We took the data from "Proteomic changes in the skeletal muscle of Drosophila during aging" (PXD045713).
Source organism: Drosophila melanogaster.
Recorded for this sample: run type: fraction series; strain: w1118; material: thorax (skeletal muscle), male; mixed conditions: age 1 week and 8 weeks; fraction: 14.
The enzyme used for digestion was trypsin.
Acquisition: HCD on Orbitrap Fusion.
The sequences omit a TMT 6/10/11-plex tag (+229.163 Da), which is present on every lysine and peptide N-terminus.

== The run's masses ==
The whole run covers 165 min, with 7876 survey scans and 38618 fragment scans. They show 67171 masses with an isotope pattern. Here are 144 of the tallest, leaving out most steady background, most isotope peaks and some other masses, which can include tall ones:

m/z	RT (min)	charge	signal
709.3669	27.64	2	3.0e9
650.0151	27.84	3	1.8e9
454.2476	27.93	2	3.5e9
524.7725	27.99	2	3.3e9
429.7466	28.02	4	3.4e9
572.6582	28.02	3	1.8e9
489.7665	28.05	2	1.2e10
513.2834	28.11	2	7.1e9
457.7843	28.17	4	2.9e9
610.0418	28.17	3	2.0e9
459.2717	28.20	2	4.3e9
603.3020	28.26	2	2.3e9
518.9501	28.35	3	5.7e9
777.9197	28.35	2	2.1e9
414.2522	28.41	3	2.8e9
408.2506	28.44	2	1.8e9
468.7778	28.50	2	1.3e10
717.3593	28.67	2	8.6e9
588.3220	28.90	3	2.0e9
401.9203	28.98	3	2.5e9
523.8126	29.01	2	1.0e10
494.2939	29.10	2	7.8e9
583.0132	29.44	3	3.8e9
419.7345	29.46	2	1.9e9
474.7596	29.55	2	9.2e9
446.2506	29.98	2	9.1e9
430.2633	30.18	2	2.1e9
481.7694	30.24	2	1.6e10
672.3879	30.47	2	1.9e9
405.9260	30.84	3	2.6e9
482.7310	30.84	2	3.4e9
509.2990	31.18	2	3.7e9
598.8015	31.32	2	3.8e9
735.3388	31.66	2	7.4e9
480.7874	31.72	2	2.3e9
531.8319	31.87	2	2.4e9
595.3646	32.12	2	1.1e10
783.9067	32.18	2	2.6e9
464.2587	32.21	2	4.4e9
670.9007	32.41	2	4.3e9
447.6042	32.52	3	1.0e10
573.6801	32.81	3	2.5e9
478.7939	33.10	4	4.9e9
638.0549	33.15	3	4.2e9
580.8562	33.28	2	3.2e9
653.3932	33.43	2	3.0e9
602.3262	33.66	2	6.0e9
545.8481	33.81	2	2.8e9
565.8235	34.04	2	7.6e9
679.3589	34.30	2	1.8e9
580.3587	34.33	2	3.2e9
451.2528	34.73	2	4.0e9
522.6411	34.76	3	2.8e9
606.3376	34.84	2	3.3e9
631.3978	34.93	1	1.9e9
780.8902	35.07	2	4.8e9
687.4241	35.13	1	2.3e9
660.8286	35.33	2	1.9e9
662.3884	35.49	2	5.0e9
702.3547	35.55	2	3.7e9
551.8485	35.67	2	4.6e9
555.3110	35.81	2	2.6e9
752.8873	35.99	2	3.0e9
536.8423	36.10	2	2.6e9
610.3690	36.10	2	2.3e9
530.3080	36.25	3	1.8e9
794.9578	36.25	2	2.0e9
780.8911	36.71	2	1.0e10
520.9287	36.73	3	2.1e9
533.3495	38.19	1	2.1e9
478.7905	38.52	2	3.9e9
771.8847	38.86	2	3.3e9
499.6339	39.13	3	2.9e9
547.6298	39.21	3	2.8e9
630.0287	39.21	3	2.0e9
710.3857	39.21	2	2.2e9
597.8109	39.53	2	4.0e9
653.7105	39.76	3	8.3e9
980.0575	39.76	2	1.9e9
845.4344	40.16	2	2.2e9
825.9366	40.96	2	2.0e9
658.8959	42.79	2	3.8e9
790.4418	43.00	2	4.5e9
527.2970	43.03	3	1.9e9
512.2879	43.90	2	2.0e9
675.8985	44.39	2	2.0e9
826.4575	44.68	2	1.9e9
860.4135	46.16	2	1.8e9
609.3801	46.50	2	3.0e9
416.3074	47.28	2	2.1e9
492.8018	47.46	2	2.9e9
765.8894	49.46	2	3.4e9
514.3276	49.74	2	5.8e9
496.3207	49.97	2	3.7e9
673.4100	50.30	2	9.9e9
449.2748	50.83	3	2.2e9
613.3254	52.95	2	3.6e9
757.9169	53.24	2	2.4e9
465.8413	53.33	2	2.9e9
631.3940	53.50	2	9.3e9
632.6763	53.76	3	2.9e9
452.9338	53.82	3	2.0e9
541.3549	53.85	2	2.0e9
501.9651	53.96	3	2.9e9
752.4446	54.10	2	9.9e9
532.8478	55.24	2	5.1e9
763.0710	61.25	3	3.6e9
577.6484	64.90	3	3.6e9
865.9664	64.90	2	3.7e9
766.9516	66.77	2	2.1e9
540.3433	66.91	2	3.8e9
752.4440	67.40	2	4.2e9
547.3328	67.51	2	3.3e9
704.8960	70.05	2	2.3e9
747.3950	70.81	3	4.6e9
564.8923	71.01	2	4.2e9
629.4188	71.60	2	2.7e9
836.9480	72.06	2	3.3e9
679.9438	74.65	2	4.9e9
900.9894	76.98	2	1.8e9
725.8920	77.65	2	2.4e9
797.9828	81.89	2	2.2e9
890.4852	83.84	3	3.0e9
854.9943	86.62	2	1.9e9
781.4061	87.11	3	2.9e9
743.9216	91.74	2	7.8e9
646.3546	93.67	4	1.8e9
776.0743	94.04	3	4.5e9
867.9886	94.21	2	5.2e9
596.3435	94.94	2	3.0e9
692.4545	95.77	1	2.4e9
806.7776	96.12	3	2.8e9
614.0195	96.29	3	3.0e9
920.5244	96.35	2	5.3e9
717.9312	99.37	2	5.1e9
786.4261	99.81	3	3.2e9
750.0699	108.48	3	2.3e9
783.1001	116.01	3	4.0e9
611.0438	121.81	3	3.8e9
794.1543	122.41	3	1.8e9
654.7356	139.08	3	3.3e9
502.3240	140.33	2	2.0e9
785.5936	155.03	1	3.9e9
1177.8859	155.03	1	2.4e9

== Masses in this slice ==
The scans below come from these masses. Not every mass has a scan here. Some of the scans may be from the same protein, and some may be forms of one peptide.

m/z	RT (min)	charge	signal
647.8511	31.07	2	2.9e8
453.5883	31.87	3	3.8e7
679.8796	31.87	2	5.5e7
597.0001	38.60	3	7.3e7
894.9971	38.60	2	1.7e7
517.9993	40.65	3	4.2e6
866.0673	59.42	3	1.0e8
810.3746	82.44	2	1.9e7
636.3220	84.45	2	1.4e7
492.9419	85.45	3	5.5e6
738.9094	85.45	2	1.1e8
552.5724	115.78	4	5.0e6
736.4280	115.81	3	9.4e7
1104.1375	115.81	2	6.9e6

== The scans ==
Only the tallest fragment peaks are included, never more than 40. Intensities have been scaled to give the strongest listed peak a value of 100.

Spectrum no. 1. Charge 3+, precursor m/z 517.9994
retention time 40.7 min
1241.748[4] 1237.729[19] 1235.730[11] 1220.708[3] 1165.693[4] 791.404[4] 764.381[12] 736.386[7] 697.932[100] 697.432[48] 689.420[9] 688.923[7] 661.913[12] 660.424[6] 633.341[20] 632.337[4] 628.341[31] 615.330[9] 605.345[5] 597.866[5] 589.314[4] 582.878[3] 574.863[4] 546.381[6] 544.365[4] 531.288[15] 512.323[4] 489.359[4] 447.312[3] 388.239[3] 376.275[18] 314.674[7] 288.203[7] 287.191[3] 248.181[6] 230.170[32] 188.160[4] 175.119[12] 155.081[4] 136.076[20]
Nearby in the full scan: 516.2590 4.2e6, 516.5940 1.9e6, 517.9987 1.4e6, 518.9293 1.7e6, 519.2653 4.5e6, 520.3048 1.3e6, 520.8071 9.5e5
Candidate peptides:
#1 GTFKNGLK | 90%
Protein: Succinate--CoA ligase [ADP-forming] subunit beta, mitochondrial (ScsbetaA, Q95U38)
Peak assignments:
ion	m/z
y1	376.28
y2	489.36
y3	546.38
y4	660.42
y6 2+	582.88
b1	287.19
b2	388.24
precursor-NH3 3+	512.32
intact tag	230.17

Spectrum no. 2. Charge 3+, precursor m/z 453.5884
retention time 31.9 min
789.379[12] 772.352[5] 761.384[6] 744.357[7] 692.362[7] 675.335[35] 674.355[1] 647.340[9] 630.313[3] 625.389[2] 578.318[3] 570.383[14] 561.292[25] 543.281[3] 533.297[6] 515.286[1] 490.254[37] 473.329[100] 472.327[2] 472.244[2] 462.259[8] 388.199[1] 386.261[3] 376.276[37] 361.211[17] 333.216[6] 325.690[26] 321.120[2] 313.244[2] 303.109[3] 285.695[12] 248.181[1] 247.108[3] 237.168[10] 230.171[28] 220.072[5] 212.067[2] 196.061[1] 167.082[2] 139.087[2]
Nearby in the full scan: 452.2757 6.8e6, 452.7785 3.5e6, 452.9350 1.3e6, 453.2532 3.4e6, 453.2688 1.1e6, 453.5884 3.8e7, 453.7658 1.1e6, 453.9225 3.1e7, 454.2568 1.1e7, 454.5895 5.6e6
Candidate peptides:
#1 MEANNPPK | 99%
Protein: LD44762p (Rab8, O18338)
Peak assignments:
ion	m/z
y1	376.28
y2	473.33
y2 2+	237.17
y3	570.38
y3 2+	285.70
b1	361.21
b2	490.25
b3	561.29
b4	675.34
b5	789.38
b2-H2O	472.24
b3-H2O	543.28
b5-NH3	772.35
a1	333.22
a2	462.26
a3	533.30
a4	647.34
a5	761.38
intact tag	230.17

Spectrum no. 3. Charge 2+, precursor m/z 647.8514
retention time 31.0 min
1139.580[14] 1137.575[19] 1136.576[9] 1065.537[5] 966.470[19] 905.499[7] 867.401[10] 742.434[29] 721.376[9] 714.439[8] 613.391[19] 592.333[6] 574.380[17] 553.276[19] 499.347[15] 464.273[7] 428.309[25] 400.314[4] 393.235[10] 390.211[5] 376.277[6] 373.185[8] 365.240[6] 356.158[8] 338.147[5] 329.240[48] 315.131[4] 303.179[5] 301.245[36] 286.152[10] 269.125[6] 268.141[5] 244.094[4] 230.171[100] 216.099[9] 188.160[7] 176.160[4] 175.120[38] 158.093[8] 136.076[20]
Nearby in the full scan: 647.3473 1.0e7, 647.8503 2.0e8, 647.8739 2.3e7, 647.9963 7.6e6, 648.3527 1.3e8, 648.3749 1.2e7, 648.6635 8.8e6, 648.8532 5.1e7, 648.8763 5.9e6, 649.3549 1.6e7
Candidate peptides:
#1 VVANEYSQR | 99%
Protein: Microtubule-associated protein Jupiter (Jupiter, Q9I7K0)
Peak assignments:
ion	m/z
y1	175.12
y2	303.18
y3	390.21
y4	553.28
y7	867.40
y8	966.47
b1	329.24
b2	428.31
b3	499.35
b4	613.39
b5	742.43
b6	905.50
y1-NH3	158.09
y2-NH3	286.15
y3-NH3	373.19
a1	301.25
a2	400.31
a5	714.44
internal SQ	216.10
internal NE	244.09
internal ANE	315.13
Imm-Y	136.08
intact tag	230.17

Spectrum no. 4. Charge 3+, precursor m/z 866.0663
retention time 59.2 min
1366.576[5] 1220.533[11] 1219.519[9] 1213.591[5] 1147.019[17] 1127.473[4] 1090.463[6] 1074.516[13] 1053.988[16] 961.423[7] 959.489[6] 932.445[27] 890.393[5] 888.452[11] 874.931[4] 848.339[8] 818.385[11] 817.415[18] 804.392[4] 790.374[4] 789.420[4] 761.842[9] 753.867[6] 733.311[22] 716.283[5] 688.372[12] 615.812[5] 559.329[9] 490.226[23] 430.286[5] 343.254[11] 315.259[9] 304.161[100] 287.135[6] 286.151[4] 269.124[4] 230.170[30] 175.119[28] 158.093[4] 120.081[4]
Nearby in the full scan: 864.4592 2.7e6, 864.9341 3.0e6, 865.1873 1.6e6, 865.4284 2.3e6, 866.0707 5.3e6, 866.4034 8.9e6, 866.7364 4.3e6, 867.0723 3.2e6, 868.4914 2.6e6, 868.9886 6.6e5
Candidate peptides:
#1 LSEEEAADRFEEIDQDADER | 99%
Protein: Reticulocalbin-3 (CG9112, Q7K1W8)
Peak assignments:
ion	m/z
y1	175.12
y2	304.16
y4	490.23
y6	733.31
y7	848.34
y8	961.42
y9	1090.46
y11	1366.58
y12 2+	761.84
y15 2+	890.39
y19 2+	1127.47
b1	343.25
b2	430.29
b3	559.33
b4	688.37
b5	817.42
b6	888.45
b7	959.49
b8	1074.52
b9 2+	615.81
b11 2+	753.87
b12 2+	818.39
b13 2+	874.93
b14 2+	932.45
b16 2+	1053.99
b18 2+	1147.02
y1-NH3	158.09
y2-H2O	286.15
y2-NH3	287.14
y6-NH3	716.28
b9-NH3	1213.59
a1	315.26
a5	789.42
Imm-F	120.08
intact tag	230.17

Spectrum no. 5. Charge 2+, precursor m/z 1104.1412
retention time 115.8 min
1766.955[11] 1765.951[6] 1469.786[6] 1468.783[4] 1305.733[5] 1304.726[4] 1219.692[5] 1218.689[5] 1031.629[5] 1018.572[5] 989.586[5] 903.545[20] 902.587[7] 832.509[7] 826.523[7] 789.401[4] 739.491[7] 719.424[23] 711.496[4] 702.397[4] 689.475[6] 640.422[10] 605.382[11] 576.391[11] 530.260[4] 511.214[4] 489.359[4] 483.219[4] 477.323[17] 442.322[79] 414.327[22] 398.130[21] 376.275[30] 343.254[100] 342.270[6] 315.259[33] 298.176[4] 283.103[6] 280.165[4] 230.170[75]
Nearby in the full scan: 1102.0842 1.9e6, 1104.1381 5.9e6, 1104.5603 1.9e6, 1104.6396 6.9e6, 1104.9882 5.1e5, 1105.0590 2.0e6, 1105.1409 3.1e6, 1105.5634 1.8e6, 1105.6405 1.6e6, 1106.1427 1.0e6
Candidate peptides:
#1 LVPTVSYISDAINQTK | 99%
Protein: Acyl-coenzyme A oxidase 1 (Acox1, Q7KML2)
Peak assignments:
ion	m/z
y1	376.28
y2	477.32
y3	605.38
y4	719.42
y5	832.51
y6	903.55
y7	1018.57
y9	1218.69
y11	1468.78
y14	1765.95
b1	343.25
b2	442.32
b4	640.42
b5	739.49
b6	826.52
b7	989.59
b10	1304.73
y4-NH3	702.40
a1	315.26
a2	414.33
a5	711.50
internal VPT-H2O	280.17
internal VPT	298.18
intact tag	230.17
y9 M+1	1219.69
b10 M+1	1305.73
y11 M+1	1469.79
y14 M+1	1766.96

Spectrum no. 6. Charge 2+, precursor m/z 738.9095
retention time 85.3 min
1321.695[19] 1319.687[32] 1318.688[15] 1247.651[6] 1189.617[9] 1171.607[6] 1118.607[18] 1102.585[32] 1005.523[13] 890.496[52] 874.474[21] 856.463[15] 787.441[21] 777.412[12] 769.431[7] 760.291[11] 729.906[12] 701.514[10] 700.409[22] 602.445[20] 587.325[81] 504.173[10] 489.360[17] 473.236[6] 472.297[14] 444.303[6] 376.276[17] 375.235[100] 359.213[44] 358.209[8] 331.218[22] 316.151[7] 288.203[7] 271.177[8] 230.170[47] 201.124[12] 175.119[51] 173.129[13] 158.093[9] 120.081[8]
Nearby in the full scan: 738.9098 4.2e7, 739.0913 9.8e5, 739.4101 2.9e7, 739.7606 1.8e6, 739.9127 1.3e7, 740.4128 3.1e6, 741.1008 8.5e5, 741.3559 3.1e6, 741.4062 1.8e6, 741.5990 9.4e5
Candidate peptides:
#1 ELDLSSLDSIR | 99%
Protein: NADP-retinol dehydrogenase (CG2064-RA, C1C590)
Peak assignments:
ion	m/z
y1	175.12
y2	288.20
y3	375.24
y7	777.41
y8	890.50
y9	1005.52
y10	1118.61
b1	359.21
b2	472.30
b3	587.33
b4	700.41
b5	787.44
b6	874.47
b8	1102.59
b9	1189.62
y1-NH3	158.09
y2-NH3	271.18
y3-NH3	358.21
y4-NH3	473.24
b5-H2O	769.43
b6-H2O	856.46
b9-H2O	1171.61
a1	331.22
a2	444.30
precursor-H2O 2+	729.91
internal LS-CO	173.13
internal LS	201.12
internal DLS	316.15
intact tag	230.17

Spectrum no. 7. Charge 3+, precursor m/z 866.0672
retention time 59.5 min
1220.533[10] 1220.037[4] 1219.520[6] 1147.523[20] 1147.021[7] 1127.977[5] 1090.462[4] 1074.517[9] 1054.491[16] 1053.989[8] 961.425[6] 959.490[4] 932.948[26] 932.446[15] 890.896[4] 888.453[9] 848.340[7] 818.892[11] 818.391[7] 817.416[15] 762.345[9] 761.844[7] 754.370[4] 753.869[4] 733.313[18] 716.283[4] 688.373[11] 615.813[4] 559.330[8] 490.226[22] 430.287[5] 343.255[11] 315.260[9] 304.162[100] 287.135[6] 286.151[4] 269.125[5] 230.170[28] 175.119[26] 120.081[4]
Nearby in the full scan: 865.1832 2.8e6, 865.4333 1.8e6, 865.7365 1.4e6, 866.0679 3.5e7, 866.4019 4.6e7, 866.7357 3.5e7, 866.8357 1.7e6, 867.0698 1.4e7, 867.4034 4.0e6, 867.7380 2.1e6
Same precursor as scan 4 and at about the same time. Recurring here: that scan's y1, y2, y4, y6, y7, y8, y9 and y12 2+.
Candidate peptides:
#1 LSEEEAADRFEEIDQDADER | 99%
Protein: Reticulocalbin-3 (CG9112, Q7K1W8)
Peak assignments:
ion	m/z
y1	175.12
y2	304.16
y4	490.23
y6	733.31
y7	848.34
y8	961.43
y9	1090.46
y10	1219.52
y12 2+	761.84
b1	343.26
b2	430.29
b3	559.33
b4	688.37
b5	817.42
b6	888.45
b7	959.49
b8	1074.52
b9 2+	615.81
b11 2+	753.87
b12 2+	818.39
b14 2+	932.45
b16 2+	1053.99
b18 2+	1147.02
y2-H2O	286.15
y2-NH3	287.14
y6-NH3	716.28
a1	315.26
Imm-F	120.08
intact tag	230.17
b11 2+ M+1	754.37
y12 2+ M+1	762.35
b12 2+ M+1	818.89
b14 2+ M+1	932.95
b16 2+ M+1	1054.49

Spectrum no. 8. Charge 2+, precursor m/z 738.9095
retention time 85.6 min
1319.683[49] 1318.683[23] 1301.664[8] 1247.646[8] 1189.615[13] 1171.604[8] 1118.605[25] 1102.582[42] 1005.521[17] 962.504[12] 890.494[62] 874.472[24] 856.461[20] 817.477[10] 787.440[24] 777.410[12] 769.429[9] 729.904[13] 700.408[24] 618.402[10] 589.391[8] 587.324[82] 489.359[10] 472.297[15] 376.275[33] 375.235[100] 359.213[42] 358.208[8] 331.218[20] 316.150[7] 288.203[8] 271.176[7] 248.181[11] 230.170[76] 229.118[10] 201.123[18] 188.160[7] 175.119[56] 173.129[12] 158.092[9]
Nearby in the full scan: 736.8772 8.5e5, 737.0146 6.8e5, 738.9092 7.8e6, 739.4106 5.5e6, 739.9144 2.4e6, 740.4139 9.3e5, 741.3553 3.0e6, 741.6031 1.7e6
The same precursor as scan 6 and at about the same time. Recurring here: that scan's b9, y1, y2, y3, y7, y8, y9 and y10.
Candidate peptides:
#1 ELDLSSLDSIR | 99%
Protein: NADP-retinol dehydrogenase (CG2064-RA, C1C590)
Peak assignments:
ion	m/z
y1	175.12
y2	288.20
y3	375.24
y7	777.41
y8	890.49
y9	1005.52
y10	1118.61
b1	359.21
b2	472.30
b3	587.32
b4	700.41
b5	787.44
b6	874.47
b8	1102.58
b9	1189.62
y1-NH3	158.09
y2-NH3	271.18
y3-NH3	358.21
b5-H2O	769.43
b6-H2O	856.46
b9-H2O	1171.60
a1	331.22
precursor-H2O 2+	729.90
internal LS-CO	173.13
internal LS	201.12
internal LD	229.12
internal DLS	316.15
intact tag	230.17

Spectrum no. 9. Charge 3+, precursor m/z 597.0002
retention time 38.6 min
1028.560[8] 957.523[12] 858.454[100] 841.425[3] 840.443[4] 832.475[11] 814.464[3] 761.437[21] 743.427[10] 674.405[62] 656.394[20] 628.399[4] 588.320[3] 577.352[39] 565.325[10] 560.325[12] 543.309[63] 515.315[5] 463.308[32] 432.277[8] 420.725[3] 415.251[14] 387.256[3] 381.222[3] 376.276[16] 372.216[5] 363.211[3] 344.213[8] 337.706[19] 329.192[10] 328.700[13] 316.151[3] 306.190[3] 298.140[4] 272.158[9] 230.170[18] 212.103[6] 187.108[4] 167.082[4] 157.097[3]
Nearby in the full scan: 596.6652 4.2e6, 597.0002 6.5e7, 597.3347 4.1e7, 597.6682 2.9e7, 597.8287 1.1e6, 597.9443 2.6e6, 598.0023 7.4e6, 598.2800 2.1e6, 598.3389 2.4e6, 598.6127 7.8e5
Candidate peptides:
#1 NAQLSDVASPNSK | 99%
Protein: Coatomer subunit beta (betaCOP, P45437)
Peak assignments:
ion	m/z
y1	376.28
y2	463.31
y3	577.35
y4	674.41
y4 2+	337.71
y5	761.44
y5 2+	381.22
y6	832.48
b1	344.21
b2	415.25
b3	543.31
b4	656.39
b5	743.43
b6	858.45
b7	957.52
b8	1028.56
y3-NH3	560.33
y4-H2O 2+	328.70
y4-NH3 2+	329.19
y5-H2O 2+	372.22
y6-H2O	814.46
b6-H2O	840.44
b6-NH3	841.43
a2	387.26
a3	515.32
a4	628.40
internal PN	212.10
internal LSD-H2O	298.14
internal LSD	316.15
intact tag	230.17

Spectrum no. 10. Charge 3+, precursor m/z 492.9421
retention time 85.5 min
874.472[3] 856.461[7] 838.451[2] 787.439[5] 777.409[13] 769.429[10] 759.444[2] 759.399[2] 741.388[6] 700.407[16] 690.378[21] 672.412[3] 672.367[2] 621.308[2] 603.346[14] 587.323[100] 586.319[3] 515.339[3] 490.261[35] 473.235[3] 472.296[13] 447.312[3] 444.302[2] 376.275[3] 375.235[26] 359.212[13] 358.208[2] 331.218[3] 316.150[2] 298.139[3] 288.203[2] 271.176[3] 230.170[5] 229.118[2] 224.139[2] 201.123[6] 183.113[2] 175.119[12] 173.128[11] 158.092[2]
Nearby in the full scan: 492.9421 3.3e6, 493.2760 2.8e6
The same neutral mass as scan 6, at another charge and at about the same time. Shared peaks include that scan's b3, b4, b5, b6, y1, y2, y3 and y7.
Candidate peptides:
#1 ELDLSSLDSIR | 99%
Protein: NADP-retinol dehydrogenase (CG2064-RA, C1C590)
Peak assignments:
ion	m/z
y1	175.12
y2	288.20
y3	375.24
y4	490.26
y5	603.35
y6	690.38
y7	777.41
b1	359.21
b2	472.30
b3	587.32
b4	700.41
b5	787.44
b6	874.47
y1-NH3	158.09
y2-NH3	271.18
y3-NH3	358.21
y4-NH3	473.24
y5-NH3	586.32
y6-H2O	672.37
y7-H2O	759.40
b5-H2O	769.43
b6-H2O	856.46
a1	331.22
a2	444.30
a4	672.41
a5	759.44
internal LS-CO	173.13
internal LS-H2O	183.11
internal LS	201.12
internal LD	229.12
internal DLS-H2O	298.14
internal DLS	316.15
intact tag	230.17

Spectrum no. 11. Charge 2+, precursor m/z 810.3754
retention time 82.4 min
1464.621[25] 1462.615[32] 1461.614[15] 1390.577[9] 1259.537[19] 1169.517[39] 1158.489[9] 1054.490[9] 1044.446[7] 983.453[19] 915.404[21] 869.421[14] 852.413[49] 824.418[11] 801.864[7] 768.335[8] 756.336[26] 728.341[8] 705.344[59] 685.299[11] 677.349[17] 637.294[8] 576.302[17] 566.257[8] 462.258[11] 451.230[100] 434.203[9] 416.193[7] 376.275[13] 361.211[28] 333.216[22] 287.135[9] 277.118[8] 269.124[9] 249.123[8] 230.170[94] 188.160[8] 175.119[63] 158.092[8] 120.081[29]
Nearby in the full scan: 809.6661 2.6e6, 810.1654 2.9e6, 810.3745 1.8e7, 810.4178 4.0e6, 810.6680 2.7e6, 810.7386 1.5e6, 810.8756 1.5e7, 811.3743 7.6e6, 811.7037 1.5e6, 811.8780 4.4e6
Candidate peptides:
#1 MTNEFMADFER | 99%
Protein: RE23139p1 (CG32920, Q9VEC8)
Peak assignments:
ion	m/z
y1	175.12
y3	451.23
y4	566.26
y5	637.29
y6	768.34
y7	915.40
y8	1044.45
y9	1158.49
y10	1259.54
b1	361.21
b2	462.26
b3	576.30
b4	705.34
b5	852.41
b6	983.45
b7	1054.49
b8	1169.52
y1-NH3	158.09
y2-NH3	287.14
y3-NH3	434.20
a1	333.22
a4	677.35
a5	824.42
precursor-NH3 2+	801.86
internal EF-CO	249.12
internal EF	277.12
Imm-F	120.08
intact tag	230.17

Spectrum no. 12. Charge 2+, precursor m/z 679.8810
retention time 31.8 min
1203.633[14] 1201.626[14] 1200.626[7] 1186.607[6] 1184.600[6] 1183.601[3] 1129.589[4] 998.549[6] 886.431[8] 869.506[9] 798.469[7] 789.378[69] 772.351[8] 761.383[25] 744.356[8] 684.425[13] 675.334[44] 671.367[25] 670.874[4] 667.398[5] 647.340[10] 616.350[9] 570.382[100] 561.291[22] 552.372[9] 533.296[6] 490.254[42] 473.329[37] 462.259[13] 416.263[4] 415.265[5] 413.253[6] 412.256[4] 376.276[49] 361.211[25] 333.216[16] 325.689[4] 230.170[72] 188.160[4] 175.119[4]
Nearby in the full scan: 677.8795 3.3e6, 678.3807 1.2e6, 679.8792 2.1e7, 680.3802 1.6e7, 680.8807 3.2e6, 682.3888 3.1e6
The same neutral mass as scan 2, at another charge and at about the same time. Shared peaks include that scan's b1, b2, b3, b4, b5, y1, y2 and y3.
Candidate peptides:
#1 MEANNPPK | 99%
Protein: LD44762p (Rab8, O18338)
Peak assignments:
ion	m/z
y1	376.28
y2	473.33
y3	570.38
y4	684.43
y5	798.47
y6	869.51
y7	998.55
b1	361.21
b2	490.25
b3	561.29
b4	675.33
b5	789.38
b6	886.43
y3-H2O	552.37
y4-NH3	667.40
b5-NH3	772.35
a1	333.22
a2	462.26
a3	533.30
a4	647.34
a5	761.38
precursor-H2O 2+	670.87
precursor-NH3 2+	671.37
intact tag	230.17

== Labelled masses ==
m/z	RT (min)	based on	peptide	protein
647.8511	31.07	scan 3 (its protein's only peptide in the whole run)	VVANEYSQR	Jupiter (rests on one peptide)
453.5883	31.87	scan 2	MEANNPPK	Rab8
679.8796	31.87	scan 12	MEANNPPK	Rab8
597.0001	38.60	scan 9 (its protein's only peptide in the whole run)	NAQLSDVASPNSK	betaCOP (rests on one peptide)
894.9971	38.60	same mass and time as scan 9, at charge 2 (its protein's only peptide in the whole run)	NAQLSDVASPNSK	betaCOP (rests on one peptide)
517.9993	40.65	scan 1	GTFKNGLK	ScsbetaA
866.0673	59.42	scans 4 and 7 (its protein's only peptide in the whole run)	LSEEEAADRFEEIDQDADER	Reticulocalbin-3 (Q7K1W8) (rests on one peptide)
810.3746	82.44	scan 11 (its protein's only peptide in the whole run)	MTNEFMADFER	RE23139p1 (Q9VEC8) (rests on one peptide)
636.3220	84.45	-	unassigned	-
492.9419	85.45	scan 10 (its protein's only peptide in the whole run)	ELDLSSLDSIR	NADP-retinol dehydrogenase (C1C590) (rests on one peptide)
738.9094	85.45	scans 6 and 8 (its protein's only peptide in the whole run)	ELDLSSLDSIR	NADP-retinol dehydrogenase (C1C590) (rests on one peptide)
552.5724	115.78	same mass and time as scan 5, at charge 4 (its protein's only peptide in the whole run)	LVPTVSYISDAINQTK	Acox1 (rests on one peptide)
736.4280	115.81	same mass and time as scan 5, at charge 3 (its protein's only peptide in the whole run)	LVPTVSYISDAINQTK	Acox1 (rests on one peptide)
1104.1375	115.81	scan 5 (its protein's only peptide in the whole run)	LVPTVSYISDAINQTK	Acox1 (rests on one peptide)